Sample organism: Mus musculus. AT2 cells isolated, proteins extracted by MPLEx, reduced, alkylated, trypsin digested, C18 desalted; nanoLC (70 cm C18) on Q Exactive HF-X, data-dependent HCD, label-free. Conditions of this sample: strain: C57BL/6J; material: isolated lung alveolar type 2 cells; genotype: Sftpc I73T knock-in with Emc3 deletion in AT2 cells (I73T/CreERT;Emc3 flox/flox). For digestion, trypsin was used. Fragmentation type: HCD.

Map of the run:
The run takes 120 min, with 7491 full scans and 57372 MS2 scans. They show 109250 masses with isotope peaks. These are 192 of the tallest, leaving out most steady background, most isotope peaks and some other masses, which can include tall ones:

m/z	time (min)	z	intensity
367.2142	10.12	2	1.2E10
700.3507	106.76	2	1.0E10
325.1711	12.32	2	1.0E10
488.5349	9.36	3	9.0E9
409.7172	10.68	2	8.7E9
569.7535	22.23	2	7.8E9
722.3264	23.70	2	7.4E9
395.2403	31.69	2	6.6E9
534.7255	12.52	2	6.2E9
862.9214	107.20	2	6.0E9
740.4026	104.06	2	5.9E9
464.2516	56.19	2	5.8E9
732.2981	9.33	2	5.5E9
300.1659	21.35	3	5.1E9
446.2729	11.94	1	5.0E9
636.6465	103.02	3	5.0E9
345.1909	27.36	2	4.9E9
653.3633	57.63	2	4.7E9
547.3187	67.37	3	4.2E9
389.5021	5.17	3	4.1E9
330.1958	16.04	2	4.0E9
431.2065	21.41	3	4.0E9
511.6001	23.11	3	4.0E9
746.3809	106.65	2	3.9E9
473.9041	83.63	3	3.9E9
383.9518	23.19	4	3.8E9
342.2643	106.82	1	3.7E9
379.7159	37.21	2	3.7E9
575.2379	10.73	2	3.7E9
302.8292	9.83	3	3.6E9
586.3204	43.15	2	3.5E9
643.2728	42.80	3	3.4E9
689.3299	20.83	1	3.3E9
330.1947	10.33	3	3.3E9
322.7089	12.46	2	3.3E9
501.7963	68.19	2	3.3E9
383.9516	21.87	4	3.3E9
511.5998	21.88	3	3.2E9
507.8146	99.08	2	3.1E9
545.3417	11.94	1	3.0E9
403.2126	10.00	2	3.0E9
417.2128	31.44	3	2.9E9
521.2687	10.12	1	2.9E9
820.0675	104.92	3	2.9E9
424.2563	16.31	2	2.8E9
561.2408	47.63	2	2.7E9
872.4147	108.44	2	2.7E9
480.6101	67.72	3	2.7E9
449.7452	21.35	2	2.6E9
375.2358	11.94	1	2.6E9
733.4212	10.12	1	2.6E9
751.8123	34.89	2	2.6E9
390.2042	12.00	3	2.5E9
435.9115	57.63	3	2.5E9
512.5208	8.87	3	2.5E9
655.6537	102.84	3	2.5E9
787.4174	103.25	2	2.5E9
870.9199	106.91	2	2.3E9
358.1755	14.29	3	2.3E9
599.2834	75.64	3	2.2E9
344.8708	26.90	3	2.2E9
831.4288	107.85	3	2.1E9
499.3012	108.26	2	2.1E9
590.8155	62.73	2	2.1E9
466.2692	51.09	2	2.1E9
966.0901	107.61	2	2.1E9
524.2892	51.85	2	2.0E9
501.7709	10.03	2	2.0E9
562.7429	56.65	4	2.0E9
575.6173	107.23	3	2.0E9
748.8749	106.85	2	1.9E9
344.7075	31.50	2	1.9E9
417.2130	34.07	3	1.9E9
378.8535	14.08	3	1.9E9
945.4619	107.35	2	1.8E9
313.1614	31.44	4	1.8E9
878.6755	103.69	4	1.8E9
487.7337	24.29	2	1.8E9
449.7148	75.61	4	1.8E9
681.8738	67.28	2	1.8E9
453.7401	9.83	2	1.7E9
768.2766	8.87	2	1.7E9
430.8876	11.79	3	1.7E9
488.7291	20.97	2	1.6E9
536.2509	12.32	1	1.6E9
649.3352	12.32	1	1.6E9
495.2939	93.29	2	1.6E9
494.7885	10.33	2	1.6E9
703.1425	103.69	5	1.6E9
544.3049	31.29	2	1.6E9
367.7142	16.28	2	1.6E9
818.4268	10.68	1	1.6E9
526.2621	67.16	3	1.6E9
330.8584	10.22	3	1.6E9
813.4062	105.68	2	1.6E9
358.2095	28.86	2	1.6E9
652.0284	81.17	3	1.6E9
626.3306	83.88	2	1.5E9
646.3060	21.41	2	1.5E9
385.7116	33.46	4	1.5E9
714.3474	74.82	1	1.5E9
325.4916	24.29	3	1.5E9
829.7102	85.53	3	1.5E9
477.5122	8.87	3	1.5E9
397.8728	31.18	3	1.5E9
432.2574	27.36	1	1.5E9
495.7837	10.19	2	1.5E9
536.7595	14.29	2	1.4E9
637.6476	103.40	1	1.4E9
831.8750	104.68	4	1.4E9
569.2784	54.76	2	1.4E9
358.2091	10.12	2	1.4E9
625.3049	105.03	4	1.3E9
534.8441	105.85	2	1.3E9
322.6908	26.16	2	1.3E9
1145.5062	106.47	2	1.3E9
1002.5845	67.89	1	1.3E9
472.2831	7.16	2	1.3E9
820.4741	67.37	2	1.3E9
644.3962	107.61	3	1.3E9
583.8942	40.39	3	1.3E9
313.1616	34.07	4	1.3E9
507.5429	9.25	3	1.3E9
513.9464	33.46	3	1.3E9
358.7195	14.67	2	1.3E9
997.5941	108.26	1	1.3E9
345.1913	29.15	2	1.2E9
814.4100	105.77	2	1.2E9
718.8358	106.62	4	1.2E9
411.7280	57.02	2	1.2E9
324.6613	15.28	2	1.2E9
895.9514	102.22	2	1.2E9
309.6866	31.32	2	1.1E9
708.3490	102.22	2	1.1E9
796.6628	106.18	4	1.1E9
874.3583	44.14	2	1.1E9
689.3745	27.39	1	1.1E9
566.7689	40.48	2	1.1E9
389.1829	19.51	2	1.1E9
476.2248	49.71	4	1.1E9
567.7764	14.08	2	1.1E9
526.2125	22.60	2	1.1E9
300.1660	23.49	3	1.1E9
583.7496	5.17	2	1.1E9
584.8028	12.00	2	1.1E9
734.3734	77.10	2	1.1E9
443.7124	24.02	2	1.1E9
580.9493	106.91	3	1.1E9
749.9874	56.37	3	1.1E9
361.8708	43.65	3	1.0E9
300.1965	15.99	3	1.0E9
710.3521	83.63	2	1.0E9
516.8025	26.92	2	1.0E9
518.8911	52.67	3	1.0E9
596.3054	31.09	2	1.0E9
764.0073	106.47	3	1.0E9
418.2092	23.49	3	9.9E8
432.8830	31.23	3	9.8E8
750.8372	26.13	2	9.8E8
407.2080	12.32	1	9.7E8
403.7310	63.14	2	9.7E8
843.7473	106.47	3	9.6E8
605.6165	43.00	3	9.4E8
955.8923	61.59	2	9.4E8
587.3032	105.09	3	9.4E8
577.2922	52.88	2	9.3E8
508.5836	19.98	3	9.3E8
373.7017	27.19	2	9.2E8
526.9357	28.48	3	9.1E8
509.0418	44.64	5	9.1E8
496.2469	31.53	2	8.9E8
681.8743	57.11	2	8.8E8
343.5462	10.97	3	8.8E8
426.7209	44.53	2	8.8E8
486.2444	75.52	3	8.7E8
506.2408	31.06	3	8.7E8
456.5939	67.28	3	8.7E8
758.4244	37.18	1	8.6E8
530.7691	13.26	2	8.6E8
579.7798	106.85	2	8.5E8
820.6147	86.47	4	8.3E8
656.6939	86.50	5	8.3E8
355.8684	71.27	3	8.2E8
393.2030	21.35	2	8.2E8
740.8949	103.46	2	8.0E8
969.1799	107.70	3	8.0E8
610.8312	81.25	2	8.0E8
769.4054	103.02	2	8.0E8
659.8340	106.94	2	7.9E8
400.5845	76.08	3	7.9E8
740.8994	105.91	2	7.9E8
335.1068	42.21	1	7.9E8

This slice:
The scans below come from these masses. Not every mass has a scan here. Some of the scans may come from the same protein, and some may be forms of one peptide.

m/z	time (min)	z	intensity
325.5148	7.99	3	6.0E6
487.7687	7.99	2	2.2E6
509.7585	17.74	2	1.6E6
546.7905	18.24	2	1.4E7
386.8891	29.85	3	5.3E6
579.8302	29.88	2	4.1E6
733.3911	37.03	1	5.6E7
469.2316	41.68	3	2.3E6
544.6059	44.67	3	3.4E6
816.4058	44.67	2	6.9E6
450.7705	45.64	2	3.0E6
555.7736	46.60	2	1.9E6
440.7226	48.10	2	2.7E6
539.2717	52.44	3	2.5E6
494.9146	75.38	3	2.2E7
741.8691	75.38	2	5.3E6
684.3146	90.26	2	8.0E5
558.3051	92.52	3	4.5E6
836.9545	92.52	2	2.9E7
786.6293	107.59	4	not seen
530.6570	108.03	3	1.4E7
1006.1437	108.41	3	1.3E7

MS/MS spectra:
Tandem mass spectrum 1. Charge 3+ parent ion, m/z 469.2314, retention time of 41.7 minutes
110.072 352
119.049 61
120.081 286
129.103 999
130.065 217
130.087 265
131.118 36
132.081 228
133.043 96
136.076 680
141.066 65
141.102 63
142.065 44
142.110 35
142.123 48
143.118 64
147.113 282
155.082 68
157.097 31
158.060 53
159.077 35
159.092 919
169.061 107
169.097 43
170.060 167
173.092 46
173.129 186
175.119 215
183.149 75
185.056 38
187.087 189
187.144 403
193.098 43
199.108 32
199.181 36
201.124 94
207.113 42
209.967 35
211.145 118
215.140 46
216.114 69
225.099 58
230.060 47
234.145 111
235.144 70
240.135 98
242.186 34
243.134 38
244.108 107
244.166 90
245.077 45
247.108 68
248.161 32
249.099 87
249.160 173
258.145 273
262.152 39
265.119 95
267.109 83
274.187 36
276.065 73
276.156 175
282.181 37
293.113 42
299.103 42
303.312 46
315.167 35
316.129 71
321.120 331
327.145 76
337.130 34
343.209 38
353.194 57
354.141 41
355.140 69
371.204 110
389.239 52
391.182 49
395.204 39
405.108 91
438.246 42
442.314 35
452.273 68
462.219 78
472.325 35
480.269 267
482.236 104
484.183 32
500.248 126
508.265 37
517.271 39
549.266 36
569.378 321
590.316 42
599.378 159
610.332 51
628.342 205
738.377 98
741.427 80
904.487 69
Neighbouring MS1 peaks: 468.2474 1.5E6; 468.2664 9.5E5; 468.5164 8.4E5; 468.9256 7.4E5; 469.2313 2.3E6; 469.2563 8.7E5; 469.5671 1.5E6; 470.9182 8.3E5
Interpreted peaks: 110.072 -> immonium H, 129.103 -> y1-18, 130.087 -> y1-17, 136.076 -> immonium Y, 147.113 -> y1, 159.077 -> a2, 159.092 -> immonium W, 169.061 -> b2-18, 234.145 -> y2, 353.194 -> y3-18, 354.141 -> EHS internal, 355.140 -> b3-18, 371.204 -> y3, 395.204 -> KEH internal, 482.236 -> y4-18, 484.183 -> b4-18, 500.248 -> y4, 508.265 -> y8-18^2, 517.271 -> y8^2, 610.332 -> y5-18, 628.342 -> y5, 741.427 -> y6, 904.487 -> y7
Sequence: EGWEYLKEHSK
Estimated probability: 0.99
Also possible: none found
From: MICOS complex subunit MIC13 (Micos13, Q8R404)
Probable second peptide in the scan: RVSHIEDPALIR (3+), giving 175.119 -> y1, 343.209 -> b3, 472.325 -> y4, 480.269 -> b4, 569.378 -> y5

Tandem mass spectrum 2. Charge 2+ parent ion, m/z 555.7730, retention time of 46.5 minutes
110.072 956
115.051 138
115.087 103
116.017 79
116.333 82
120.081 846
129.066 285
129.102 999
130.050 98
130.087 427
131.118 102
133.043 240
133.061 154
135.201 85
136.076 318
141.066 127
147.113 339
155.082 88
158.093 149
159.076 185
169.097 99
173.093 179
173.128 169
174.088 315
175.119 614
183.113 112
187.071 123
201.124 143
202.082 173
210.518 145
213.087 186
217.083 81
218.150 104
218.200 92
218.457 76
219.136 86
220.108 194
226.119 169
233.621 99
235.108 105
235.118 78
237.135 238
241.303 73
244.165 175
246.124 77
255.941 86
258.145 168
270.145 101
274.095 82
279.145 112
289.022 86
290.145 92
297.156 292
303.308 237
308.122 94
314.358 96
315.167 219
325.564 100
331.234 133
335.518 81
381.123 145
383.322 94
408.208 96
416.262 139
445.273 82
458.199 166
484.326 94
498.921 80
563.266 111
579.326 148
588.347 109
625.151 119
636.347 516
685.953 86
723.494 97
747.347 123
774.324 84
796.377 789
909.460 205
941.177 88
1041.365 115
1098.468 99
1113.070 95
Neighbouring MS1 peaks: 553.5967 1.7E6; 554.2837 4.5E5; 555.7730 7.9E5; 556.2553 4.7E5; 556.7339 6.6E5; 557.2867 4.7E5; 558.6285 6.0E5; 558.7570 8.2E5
Interpreted peaks: 133.043 -> immonium C(cam), 136.076 -> immonium Y, 158.093 -> y1-17, 174.088 -> a2, 175.119 -> y1, 202.082 -> b2, 297.156 -> b3-18, 315.167 -> b3, 381.123 -> C(+57.02)GY internal, 416.262 -> y3, 579.326 -> y4, 636.347 -> y5, 796.377 -> y6, 909.460 -> y7
Sequence: NSLC(+57.02)GYQIR
Estimated probability: 0.99
Also possible: none found
From: ATP-dependent RNA helicase DHX29 (Dhx29, Q6PGC1)

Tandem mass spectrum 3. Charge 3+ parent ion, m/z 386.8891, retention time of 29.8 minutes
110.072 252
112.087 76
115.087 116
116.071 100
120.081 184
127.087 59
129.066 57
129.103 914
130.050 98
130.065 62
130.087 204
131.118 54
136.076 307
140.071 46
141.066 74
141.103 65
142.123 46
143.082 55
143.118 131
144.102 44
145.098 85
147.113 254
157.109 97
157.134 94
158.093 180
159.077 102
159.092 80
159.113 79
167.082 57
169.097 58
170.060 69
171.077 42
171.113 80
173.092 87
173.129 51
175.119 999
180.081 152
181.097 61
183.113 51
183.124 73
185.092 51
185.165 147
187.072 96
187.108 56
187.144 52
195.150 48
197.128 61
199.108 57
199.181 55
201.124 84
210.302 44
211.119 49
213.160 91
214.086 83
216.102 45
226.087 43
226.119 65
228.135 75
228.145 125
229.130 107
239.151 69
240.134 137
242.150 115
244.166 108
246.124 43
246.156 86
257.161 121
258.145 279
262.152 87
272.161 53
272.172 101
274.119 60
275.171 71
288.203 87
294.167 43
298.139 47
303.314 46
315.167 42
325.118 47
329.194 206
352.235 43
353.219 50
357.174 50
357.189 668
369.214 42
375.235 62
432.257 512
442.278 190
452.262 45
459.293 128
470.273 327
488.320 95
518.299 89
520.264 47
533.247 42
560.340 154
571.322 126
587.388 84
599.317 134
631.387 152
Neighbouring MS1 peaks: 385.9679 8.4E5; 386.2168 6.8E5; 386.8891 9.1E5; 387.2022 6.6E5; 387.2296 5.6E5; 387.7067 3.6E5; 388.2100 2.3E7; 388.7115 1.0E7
Interpreted peaks: 112.087 -> immonium R-17, 129.103 -> y1-18, 130.087 -> y1-17, 147.113 -> y1, 211.119 -> b2-17, 228.145 -> b2, 257.161 -> y2-18, 258.145 -> y2-17, 272.161 -> y5-17^2, 275.171 -> y2, 329.194 -> a3, 357.189 -> b3, 442.278 -> a4, 452.262 -> b4-18, 459.293 -> y4, 470.273 -> b4, 560.340 -> y5, 571.322 -> a5, 599.317 -> b5
Sequence: RAELETALQK
Estimated probability: 0.99
Also possible: none found
From: Keratin, type II cytoskeletal 4 (Krt4, P07744) (or a close relative), a common contaminant

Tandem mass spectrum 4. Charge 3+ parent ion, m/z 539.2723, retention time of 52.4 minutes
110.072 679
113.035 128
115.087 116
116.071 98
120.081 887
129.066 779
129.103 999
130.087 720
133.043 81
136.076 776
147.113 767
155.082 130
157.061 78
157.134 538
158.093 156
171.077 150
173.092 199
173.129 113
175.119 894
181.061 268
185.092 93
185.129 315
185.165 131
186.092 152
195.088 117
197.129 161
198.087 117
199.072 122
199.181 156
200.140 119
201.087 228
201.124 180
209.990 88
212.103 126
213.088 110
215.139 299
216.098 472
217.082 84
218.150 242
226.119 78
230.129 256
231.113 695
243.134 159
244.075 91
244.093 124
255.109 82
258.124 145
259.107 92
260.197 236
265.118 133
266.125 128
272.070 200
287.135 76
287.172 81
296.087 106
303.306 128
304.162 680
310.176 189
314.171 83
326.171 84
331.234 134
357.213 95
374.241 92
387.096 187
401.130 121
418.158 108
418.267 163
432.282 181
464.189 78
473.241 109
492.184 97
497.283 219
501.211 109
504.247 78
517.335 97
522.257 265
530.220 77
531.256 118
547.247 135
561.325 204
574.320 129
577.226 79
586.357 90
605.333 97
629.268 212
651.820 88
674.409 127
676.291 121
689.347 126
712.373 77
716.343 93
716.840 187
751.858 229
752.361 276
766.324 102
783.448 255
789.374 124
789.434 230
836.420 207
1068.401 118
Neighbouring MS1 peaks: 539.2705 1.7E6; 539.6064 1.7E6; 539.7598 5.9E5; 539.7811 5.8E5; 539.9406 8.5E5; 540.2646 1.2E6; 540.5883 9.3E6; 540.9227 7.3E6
Interpreted peaks: 157.134 -> a2, 158.093 -> y1-17, 175.119 -> y1, 185.129 -> b2, 287.135 -> y2-17, 304.162 -> y2, 314.171 -> b3, 473.241 -> y7^2, 530.220 -> y4-17, 547.247 -> y4, 651.820 -> y10^2, 676.291 -> y5, 716.343 -> y11^2, 751.858 -> y12^2, 752.361 -> y12^2 M+1, 789.374 -> y6
Sequence: IAELEDRLENEER
Estimated probability: 0.99
Also possible: none found
From: Cingulin-like protein 1 (Cgnl1, Q6AW69)

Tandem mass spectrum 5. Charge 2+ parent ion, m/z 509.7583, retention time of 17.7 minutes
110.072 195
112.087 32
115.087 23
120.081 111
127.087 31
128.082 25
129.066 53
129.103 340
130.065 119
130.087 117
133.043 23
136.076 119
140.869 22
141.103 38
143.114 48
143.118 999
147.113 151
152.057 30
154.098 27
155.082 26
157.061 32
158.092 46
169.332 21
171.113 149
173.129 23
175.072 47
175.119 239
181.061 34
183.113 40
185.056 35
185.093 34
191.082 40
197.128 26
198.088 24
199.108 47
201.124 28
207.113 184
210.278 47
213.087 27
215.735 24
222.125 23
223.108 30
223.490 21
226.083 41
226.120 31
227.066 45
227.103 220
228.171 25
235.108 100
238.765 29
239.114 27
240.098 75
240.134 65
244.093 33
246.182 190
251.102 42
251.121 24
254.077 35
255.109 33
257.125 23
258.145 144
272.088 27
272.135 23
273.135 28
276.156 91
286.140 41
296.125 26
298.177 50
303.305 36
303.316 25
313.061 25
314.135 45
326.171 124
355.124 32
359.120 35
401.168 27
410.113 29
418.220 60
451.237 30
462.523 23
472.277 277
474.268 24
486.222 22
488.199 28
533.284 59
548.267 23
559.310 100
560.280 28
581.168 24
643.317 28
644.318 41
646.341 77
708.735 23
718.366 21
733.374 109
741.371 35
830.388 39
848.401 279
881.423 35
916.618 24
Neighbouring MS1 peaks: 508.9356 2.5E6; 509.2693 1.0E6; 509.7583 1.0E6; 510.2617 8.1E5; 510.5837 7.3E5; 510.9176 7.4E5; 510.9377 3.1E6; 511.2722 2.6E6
Interpreted peaks: 129.103 -> y1-18, 130.087 -> y1-17, 143.118 -> a2, 147.113 -> y1, 171.113 -> b2, 228.171 -> y2-18, 246.182 -> y2, 258.145 -> a3, 286.140 -> b3, 296.125 -> SPE-18 internal, 314.135 -> SPE internal, 326.171 -> PEV internal, 401.168 -> SSPE internal, 472.277 -> y4, 559.310 -> y5, 646.341 -> y6, 733.374 -> y7, 830.388 -> y8-18, 848.401 -> y8
Sequence: GIDSSSPEVK
Estimated probability: 0.99
Also possible: none found
From: Poly(rC)-binding protein 1 (Pcbp1, P60335)

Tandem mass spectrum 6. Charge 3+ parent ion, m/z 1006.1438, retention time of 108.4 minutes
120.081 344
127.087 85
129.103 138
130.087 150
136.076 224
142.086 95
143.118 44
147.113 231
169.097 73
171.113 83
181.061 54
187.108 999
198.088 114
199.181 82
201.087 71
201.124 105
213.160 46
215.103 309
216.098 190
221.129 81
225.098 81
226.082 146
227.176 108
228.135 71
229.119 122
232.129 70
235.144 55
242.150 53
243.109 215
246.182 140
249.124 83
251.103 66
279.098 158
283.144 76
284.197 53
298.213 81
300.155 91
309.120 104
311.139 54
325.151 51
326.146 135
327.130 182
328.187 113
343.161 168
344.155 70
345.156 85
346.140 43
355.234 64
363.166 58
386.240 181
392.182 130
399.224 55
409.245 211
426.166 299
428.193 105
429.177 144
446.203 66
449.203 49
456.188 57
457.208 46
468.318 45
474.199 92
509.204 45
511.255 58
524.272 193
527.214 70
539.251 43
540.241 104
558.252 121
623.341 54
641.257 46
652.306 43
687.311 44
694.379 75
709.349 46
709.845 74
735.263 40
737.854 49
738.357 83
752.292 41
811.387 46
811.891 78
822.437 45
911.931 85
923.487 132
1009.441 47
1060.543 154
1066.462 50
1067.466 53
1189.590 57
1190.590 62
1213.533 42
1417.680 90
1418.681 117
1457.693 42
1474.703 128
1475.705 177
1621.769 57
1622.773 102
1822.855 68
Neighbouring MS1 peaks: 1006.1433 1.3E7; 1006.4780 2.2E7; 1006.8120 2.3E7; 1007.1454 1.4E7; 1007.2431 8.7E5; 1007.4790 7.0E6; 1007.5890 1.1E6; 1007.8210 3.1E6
Interpreted peaks: 120.081 -> immonium F, 129.103 -> y1-18, 130.087 -> y1-17, 136.076 -> immonium Y, 143.118 -> VA-28 internal, 147.113 -> y1, 171.113 -> VA internal, 187.108 -> a2, 198.088 -> NT-18 internal, 201.087 -> AE internal, 201.124 -> DI-28 internal, 213.160 -> IV internal, 215.103 -> b2, 216.098 -> NT internal, 221.129 -> TF-28 internal, 228.135 -> VQ internal, 229.119 -> DI internal, 243.109 -> QN internal, 246.182 -> y2, 249.124 -> TF internal, 251.103 -> YD-28 internal, 279.098 -> YD internal, 283.144 -> FY-28 internal, 284.197 -> IVA internal, 300.155 -> VAE internal, 311.139 -> FY internal, 325.151 -> b3-18, 326.146 -> QNT-18 internal, 328.187 -> DIV internal, 343.161 -> b3, 344.155 -> QNT internal, 345.156 -> NTF-18 internal, 363.166 -> NTF internal, 392.182 -> YDI internal, 399.224 -> DIVA internal, 409.245 -> y3, 426.166 -> FYD internal, 449.203 -> AVDY internal, 457.208 -> b4, 524.272 -> y4, 527.214 -> TFYD internal, 539.251 -> FYDI internal, 540.241 -> b5-18, 558.252 -> b5, 623.341 -> y5, 652.306 -> y11-17^2, 687.311 -> b6-18, 694.379 -> y6, 709.349 -> y12^2, 709.845 -> y12^2 M+1, 737.854 -> y13^2, 738.357 -> y13^2 M+1, 811.387 -> y14^2, 811.891 -> y14^2 M+1, 822.437 -> y7, 923.487 -> y8, 1060.543 -> y9, 1189.590 -> y10, 1190.590 -> y10 M+1, 1417.680 -> y12, 1418.681 -> y12 M+1, 1474.703 -> y13, 1475.705 -> y13 M+1, 1621.769 -> y14, 1622.773 -> y14 M+1
Sequence: DVQNTFYDIVAEFGPMEHTQAVDYVK
Estimated probability: 0.99
Also possible: none found
From: NADPH--cytochrome P450 reductase (Por, P37040)

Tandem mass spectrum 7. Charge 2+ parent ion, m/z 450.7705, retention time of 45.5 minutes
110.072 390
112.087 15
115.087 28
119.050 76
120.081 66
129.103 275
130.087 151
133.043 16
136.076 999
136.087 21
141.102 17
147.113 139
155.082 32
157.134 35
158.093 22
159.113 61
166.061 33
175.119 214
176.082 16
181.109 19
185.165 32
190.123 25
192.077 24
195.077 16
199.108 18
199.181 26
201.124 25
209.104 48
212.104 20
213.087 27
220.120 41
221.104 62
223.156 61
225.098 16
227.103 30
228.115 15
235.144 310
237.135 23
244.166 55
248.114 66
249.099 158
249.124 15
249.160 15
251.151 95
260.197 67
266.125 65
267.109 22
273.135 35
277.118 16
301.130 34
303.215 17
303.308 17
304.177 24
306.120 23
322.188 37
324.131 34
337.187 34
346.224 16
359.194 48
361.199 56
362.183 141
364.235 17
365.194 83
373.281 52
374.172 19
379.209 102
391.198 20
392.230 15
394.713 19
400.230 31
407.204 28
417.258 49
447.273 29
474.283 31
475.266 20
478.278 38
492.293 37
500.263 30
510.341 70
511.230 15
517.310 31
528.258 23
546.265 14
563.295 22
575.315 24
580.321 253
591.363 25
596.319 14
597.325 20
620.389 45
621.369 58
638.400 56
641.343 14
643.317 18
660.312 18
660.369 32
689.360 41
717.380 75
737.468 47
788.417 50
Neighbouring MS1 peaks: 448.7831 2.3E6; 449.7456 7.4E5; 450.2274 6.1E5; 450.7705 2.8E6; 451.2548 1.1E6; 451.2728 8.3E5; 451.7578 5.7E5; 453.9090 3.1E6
Interpreted peaks: 110.072 -> immonium H, 129.103 -> y1-18, 130.087 -> y1-17, 136.076 -> immonium Y, 147.113 -> y1, 235.144 -> a2, 260.197 -> y2, 364.235 -> HLL internal, 365.194 -> VQH internal, 373.281 -> y3, 374.172 -> b3-17, 379.209 -> QHL internal, 391.198 -> b3, 478.278 -> VQHL internal, 492.293 -> QHLL internal, 500.263 -> a4, 510.341 -> y4, 511.230 -> b4-17, 528.258 -> b4, 621.369 -> y5-17, 638.400 -> y5, 641.343 -> b5, 737.468 -> y6
Sequence: YVQHLLK
Estimated probability: 0.95
Also possible: none found
From: NADPH--cytochrome P450 reductase (Por, P37040)

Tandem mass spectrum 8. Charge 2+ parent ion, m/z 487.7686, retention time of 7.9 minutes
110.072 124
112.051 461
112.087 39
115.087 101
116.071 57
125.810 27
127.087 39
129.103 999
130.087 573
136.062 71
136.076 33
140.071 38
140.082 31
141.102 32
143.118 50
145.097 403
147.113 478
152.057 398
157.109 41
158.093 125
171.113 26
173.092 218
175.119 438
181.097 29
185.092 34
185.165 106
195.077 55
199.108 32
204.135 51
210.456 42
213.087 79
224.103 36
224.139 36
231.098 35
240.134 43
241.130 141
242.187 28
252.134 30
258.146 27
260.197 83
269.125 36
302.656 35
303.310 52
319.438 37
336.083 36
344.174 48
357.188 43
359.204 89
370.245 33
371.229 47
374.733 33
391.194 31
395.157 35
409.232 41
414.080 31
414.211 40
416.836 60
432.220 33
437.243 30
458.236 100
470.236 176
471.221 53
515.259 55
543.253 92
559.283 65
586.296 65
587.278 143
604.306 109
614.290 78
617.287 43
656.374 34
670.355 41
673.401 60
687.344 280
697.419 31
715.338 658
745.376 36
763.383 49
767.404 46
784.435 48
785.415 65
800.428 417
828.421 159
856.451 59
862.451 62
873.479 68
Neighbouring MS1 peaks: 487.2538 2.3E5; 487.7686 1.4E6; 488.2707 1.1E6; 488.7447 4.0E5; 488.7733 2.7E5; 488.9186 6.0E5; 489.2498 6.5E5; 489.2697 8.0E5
Interpreted peaks: 112.087 -> immonium R-17, 129.103 -> y1-18, 130.087 -> y1-17, 145.097 -> a2, 147.113 -> y1, 173.092 -> b2, 242.187 -> y2-18, 260.197 -> y2, 357.188 -> AER internal, 370.245 -> y3-18, 371.229 -> y3-17, 414.211 -> REQ internal, 437.243 -> y7^2, 458.236 -> b4, 543.253 -> EREQ internal, 559.283 -> a5, 587.278 -> b5, 656.374 -> y5-17, 673.401 -> y5, 687.344 -> a6, 715.338 -> b6, 784.435 -> y6-18, 785.415 -> y6-17, 800.428 -> a7, 828.421 -> b7, 856.451 -> y7-17, 873.479 -> y7
Sequence: TAEREQIK
Estimated probability: 0.99
Also possible: none found
From: Keratin, type II cytoskeletal 4 (Krt4, P07744) (or a close relative), a common contaminant

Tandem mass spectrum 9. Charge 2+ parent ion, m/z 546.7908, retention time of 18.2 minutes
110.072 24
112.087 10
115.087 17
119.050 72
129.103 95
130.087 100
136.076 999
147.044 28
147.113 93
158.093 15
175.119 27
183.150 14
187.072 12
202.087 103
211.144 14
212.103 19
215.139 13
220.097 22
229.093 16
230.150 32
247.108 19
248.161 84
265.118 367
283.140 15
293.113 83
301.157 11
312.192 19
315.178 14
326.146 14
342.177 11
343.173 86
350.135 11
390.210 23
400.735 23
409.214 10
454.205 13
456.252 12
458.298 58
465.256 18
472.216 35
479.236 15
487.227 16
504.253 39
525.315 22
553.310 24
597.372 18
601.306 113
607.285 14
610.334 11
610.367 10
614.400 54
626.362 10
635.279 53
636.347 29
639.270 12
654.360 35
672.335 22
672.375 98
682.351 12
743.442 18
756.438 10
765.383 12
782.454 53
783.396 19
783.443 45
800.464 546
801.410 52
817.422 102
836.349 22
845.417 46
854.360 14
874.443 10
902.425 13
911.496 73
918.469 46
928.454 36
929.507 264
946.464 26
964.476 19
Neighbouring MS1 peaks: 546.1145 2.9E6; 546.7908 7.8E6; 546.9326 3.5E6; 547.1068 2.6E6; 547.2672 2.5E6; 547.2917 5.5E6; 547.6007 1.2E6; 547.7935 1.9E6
Interpreted peaks: -
Sequence: no peptide assigned
Several fragments fit a peptide of similar m/z: NNIHC(+57.02)NTIAPNAGSR (3+), giving 175.119 -> y1, 229.093 -> b2, 342.177 -> b3, 390.210 -> y4, 479.236 -> b4, 504.253 -> y5, 601.306 -> y6, 639.270 -> b5, 854.360 -> b7

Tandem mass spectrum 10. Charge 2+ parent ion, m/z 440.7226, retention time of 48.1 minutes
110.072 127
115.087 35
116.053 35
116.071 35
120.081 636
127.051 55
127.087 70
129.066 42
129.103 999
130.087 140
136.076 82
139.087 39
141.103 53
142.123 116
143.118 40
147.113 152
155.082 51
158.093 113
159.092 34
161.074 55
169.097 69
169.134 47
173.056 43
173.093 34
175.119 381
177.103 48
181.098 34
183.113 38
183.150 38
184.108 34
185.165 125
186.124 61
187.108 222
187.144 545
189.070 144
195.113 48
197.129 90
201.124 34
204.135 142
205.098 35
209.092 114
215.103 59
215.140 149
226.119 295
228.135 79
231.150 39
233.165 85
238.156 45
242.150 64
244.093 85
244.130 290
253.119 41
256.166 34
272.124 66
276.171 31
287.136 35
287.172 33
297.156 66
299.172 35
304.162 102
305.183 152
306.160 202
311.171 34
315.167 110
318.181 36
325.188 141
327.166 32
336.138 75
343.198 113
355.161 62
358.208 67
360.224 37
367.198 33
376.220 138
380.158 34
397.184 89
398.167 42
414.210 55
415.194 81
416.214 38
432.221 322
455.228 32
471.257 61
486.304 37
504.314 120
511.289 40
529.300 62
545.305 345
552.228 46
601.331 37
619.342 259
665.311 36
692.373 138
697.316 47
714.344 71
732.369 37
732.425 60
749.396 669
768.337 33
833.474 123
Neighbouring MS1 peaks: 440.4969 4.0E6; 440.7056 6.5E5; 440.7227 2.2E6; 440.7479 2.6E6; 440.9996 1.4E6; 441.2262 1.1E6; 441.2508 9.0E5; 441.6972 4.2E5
Interpreted peaks: 120.081 -> immonium F, 158.093 -> y1-17, 161.074 -> a2, 175.119 -> y1, 189.070 -> b2, 287.136 -> y2-17, 304.162 -> y2, 318.181 -> GFI internal, 336.138 -> b3, 414.210 -> y3-18, 415.194 -> y3-17, 432.221 -> y3, 545.305 -> y4, 692.373 -> y5, 732.369 -> y6-17, 749.396 -> y6
Sequence: MGFIQER
Estimated probability: 0.99
Also possible: none found
From: NADPH--cytochrome P450 reductase (Por, P37040)

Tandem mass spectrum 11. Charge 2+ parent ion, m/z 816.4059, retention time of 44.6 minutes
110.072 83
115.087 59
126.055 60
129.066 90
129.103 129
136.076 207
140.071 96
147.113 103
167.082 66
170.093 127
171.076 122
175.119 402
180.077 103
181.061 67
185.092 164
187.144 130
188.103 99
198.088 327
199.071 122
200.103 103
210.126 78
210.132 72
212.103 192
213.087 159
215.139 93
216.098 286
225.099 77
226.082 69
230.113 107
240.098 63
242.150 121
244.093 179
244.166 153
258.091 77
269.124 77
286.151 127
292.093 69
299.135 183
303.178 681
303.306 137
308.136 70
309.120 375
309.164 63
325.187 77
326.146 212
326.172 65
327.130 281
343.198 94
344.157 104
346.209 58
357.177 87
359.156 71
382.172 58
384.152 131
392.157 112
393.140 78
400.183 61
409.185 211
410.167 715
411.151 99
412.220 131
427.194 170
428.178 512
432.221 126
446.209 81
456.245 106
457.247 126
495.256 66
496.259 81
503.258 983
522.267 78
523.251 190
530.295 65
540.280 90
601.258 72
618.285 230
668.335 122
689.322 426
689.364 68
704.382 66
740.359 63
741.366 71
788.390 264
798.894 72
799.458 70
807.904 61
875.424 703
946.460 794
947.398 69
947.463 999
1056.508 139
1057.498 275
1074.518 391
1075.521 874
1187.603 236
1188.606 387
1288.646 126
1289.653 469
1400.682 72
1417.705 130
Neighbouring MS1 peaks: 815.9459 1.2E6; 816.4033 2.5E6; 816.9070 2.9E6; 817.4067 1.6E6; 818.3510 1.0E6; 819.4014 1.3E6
Interpreted peaks: 175.119 -> y1, 187.144 -> TL-28 internal, 188.103 -> a2, 198.088 -> b2-18, 199.071 -> b2-17, 200.103 -> QA internal, 212.103 -> QT-18 internal, 215.139 -> TL internal, 216.098 -> b2, 230.113 -> QT internal, 242.150 -> LQ internal, 286.151 -> y2-17, 303.178 -> y2, 325.187 -> QTL-18 internal, 326.146 -> b3-18, 327.130 -> b3-17, 343.198 -> QTL internal, 344.157 -> b3, 357.177 -> VADA internal, 427.194 -> b4-18, 428.178 -> b4-17, 432.221 -> y3, 503.258 -> y4, 540.280 -> b5-18, 601.258 -> y5-17, 618.285 -> y5, 668.335 -> b6-18, 689.322 -> y6, 740.359 -> b7-17, 788.390 -> y7, 875.424 -> y8, 946.460 -> y9, 1056.508 -> y10-18, 1057.498 -> y10-17, 1074.518 -> y10, 1187.603 -> y11, 1288.646 -> y12
Sequence: QSQTLQASVADAEQR
Estimated probability: 0.99
Also possible: none found
From: Keratin, type II cytoskeletal 4 (Krt4, P07744) (or a close relative), a common contaminant

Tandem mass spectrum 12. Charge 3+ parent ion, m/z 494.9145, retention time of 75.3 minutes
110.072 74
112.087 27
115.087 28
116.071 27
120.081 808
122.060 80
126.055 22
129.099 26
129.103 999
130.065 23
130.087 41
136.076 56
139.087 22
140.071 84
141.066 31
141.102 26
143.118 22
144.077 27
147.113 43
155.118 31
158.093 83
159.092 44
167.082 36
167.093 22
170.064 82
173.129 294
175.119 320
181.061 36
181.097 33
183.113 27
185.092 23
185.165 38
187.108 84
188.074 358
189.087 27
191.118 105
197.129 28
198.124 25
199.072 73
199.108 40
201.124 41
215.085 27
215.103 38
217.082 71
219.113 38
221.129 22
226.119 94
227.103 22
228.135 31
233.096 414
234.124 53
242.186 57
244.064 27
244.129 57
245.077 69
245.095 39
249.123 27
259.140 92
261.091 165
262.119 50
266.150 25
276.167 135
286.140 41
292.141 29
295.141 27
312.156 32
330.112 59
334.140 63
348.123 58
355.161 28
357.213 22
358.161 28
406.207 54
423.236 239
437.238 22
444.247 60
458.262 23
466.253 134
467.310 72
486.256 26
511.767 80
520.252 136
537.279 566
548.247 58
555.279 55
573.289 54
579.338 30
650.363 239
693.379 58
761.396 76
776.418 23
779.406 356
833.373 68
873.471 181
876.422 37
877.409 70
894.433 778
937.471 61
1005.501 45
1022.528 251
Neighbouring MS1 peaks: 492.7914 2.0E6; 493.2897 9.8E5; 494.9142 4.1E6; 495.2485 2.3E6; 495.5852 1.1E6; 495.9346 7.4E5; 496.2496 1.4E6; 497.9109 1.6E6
Interpreted peaks: 112.087 -> immonium R-17, 120.081 -> immonium F, 158.093 -> y1-17, 173.129 -> SL-28 internal, 175.119 -> y1, 183.113 -> SL-18 internal, 189.087 -> ES-28 internal, 199.072 -> ES-18 internal, 201.124 -> SL internal, 217.082 -> ES internal, 221.129 -> FT-28 internal, 228.135 -> IN internal, 233.096 -> a2, 234.124 -> NF-28 internal, 242.186 -> LK internal, 244.129 -> KD internal, 245.077 -> DE internal, 249.123 -> FT internal, 259.140 -> y2-17, 261.091 -> b2, 262.119 -> NF internal, 276.167 -> y2, 330.112 -> b3-18, 348.123 -> b3, 357.213 -> LKD internal, 358.161 -> DEI internal, 406.207 -> y3-17, 423.236 -> y3, 444.247 -> SLKD internal, 458.262 -> ESLK internal, 486.256 -> LKDE internal, 511.767 -> y8^2, 520.252 -> y4-17, 537.279 -> y4, 650.363 -> y5, 761.396 -> y6-18, 779.406 -> y6, 833.373 -> b7, 876.422 -> y7-18, 877.409 -> y7-17, 894.433 -> y7, 1005.501 -> y8-17, 1022.528 -> y8
Sequence: MESLKDEINFTR
Estimated probability: 0.99
Also possible: none found
From: Keratin, type II cytoskeletal 4 (Krt4, P07744) (or a close relative), a common contaminant

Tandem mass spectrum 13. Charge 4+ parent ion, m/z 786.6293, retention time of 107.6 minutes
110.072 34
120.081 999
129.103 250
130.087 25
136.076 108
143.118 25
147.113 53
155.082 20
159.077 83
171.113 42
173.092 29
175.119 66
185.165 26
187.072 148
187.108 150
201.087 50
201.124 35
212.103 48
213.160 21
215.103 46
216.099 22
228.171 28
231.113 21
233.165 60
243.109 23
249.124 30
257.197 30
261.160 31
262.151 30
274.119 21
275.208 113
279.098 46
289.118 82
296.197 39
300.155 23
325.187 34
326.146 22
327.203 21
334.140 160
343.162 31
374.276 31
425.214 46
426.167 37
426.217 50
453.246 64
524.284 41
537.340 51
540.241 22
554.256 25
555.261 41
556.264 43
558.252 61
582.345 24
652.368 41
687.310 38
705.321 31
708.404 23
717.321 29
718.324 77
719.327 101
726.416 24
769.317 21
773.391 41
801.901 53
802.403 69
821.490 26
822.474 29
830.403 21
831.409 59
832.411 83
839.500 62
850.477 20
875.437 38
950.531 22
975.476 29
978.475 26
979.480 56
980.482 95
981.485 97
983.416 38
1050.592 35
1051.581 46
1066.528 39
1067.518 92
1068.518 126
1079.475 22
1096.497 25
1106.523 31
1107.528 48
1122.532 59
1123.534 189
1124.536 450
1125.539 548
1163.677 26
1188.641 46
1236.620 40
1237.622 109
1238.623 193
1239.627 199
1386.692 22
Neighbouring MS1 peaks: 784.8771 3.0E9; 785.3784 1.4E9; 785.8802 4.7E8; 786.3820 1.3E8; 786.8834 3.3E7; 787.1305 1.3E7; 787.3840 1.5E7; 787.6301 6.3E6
Interpreted peaks: -
Sequence: unknown

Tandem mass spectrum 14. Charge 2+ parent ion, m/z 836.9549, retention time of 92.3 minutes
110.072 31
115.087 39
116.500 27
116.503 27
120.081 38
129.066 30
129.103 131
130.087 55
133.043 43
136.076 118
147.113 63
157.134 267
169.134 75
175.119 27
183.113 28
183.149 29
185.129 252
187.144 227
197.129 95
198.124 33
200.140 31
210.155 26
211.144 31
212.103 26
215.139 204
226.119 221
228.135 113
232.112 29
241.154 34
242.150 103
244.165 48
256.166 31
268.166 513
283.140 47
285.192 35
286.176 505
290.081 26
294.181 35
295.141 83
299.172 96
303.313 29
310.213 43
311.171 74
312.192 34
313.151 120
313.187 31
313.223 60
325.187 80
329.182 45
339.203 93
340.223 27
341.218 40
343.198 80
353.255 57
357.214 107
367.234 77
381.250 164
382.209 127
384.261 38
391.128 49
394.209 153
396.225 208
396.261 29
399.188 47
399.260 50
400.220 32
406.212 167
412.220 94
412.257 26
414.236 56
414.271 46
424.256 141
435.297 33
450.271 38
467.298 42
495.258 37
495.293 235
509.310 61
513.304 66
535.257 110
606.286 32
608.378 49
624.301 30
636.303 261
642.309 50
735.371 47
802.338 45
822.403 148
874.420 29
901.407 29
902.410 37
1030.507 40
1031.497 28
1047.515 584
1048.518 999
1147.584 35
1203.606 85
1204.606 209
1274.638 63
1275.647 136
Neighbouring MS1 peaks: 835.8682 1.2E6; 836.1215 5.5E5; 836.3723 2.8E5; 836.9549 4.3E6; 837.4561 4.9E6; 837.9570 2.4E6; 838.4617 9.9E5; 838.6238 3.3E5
Interpreted peaks: 129.103 -> y1-18, 130.087 -> y1-17, 133.043 -> immonium C(cam), 147.113 -> y1, 157.134 -> a2, 185.129 -> b2, 228.135 -> AGV internal, 242.150 -> IAG internal, 268.166 -> b3-18, 286.176 -> b3, 295.141 -> PQS-18 internal, 313.151 -> PQS internal, 325.187 -> VPQ internal, 341.218 -> IAGV internal, 343.198 -> TIAG internal, 381.250 -> b4-18, 382.209 -> GVPQ internal, 391.128 -> TEC(+57.02) internal, 399.260 -> b4, 406.212 -> y3, 412.220 -> VPQS internal, 509.310 -> b6-18, 535.257 -> y4, 608.378 -> b7-18, 636.303 -> y5, 642.309 -> PQSVTE internal, 735.371 -> y6, 822.403 -> y7, 1047.515 -> y9, 1203.606 -> y11, 1274.638 -> y12
Sequence: AITIAGVPQSVTEC(+57.02)VK
Estimated probability: 0.99
Also possible: none found
From: Poly(rC)-binding protein 1 (Pcbp1, P60335)

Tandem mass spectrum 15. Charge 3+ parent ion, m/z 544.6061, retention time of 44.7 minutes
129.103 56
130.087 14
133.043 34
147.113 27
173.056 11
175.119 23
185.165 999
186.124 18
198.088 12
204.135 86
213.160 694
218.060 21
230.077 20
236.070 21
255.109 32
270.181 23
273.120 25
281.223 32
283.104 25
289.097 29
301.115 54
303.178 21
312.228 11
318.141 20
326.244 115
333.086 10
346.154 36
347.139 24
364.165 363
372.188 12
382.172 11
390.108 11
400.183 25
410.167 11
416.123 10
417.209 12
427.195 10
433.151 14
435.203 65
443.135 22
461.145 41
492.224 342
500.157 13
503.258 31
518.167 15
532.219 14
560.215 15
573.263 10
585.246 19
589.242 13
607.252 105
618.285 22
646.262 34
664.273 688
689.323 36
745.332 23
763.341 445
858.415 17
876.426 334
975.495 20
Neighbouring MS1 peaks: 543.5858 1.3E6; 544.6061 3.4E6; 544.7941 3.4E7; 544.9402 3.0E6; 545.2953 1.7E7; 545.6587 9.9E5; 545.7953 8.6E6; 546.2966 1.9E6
The same neutral mass as scan 11, in a different charge state and at about the same time. Recurring here: scan 11's y1, y2, y4, y5 and y6.
Interpreted peaks: 175.119 -> y1, 198.088 -> b2-18, 303.178 -> y2, 427.195 -> b4-18, 503.258 -> y4, 618.285 -> y5, 689.323 -> y6
Sequence: QSQTLQASVADAEQR
Estimated probability: 0.90
Also possible: none found
From: Keratin, type II cytoskeletal 4 (Krt4, P07744) (or a close relative), a common contaminant

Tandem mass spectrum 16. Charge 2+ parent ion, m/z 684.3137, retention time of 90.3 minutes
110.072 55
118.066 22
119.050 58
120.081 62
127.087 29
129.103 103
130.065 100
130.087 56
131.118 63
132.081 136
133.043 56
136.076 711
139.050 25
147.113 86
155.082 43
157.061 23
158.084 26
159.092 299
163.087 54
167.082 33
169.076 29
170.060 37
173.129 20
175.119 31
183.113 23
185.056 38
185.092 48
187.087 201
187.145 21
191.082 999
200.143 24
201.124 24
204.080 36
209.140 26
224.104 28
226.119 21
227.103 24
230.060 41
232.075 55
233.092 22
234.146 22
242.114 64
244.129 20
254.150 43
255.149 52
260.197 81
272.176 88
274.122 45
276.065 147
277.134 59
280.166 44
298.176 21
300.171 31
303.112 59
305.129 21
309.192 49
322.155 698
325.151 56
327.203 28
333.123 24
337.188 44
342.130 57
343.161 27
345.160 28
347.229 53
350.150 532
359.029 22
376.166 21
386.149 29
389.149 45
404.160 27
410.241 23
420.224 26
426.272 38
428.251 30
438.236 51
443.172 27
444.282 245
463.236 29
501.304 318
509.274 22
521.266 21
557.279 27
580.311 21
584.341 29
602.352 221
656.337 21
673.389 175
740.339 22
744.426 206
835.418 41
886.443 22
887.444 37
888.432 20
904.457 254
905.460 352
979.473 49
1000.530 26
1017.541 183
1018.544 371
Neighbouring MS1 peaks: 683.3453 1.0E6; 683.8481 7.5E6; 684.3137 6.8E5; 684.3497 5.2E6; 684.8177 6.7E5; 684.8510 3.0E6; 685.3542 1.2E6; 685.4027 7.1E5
Interpreted peaks: 120.081 -> immonium F, 129.103 -> y1-18, 130.087 -> y1-17, 133.043 -> a1, 147.113 -> y1, 234.146 -> y2, 276.065 -> b2, 347.229 -> y3, 389.149 -> b3, 835.418 -> y7, 979.473 -> y9
Sequence: C(+57.02)DLGSPEDFLSK
Estimated probability: 0.90
Also possible: none found
From: ATP-dependent RNA helicase DHX29 (Dhx29, Q6PGC1)
Probable second peptide in the scan: YWLC(+57.02)AATGPSIK (2+), giving 260.197 -> y2, 350.150 -> b2, 444.282 -> y4, 463.236 -> b3, 501.304 -> y5, 602.352 -> y6, 673.389 -> y7, 744.426 -> y8, 904.457 -> y9, 1017.541 -> y10

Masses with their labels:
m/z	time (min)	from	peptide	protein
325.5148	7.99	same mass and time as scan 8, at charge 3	TAEREQIK	Krt4 (or a close relative), a contaminant
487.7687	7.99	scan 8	TAEREQIK	Krt4 (or a close relative), a contaminant
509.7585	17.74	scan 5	GIDSSSPEVK	Pcbp1
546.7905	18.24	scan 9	not assigned	-
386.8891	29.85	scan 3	RAELETALQK	Krt4 (or a close relative), a contaminant
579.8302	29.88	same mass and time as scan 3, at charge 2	RAELETALQK	Krt4 (or a close relative), a contaminant
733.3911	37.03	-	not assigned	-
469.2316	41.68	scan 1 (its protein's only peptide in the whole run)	EGWEYLKEHSK	Micos13 (rests on one peptide)
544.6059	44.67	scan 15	QSQTLQASVADAEQR	Krt4 (or a close relative), a contaminant
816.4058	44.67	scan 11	QSQTLQASVADAEQR	Krt4 (or a close relative), a contaminant
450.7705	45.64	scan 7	YVQHLLK	Por
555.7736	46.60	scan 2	NSLC(+57.02)GYQIR	Dhx29
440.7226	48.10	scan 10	MGFIQER	Por
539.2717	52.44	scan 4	IAELEDRLENEER	Cgnl1
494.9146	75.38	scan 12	MESLKDEINFTR	Krt4 (or a close relative), a contaminant
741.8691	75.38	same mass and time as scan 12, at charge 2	MESLKDEINFTR	Krt4 (or a close relative), a contaminant
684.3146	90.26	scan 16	C(+57.02)DLGSPEDFLSK	Dhx29
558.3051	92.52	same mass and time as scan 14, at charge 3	AITIAGVPQSVTEC(+57.02)VK	Pcbp1
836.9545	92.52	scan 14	AITIAGVPQSVTEC(+57.02)VK	Pcbp1
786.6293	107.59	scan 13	not assigned	-
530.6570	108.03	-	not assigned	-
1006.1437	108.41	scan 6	DVQNTFYDIVAEFGPMEHTQAVDYVK	Por

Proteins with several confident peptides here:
- Scans 2 and 16: 2 peptides of ATP-dependent RNA helicase DHX29 (Dhx29, Q6PGC1). These scans cover residues 655-663 and 1024-1035 of its 1365 residues.
- Scans 3, 8, 11, 12 and 15: 4 peptides of Keratin, type II cytoskeletal 4 (Krt4, P07744), a common contaminant. These scans cover residues 144-151, 271-282, 384-398 and 410-419 of its 525 residues.
- Scans 5 and 14: 2 peptides of Poly(rC)-binding protein 1 (Pcbp1, P60335). These scans cover residues 145-160 and 259-268 of its 356 residues.
- Scans 6, 7 and 10: 3 peptides of NADPH--cytochrome P450 reductase (Por, P37040). These scans cover residues 541-547, 604-610 and 639-664 of its 678 residues.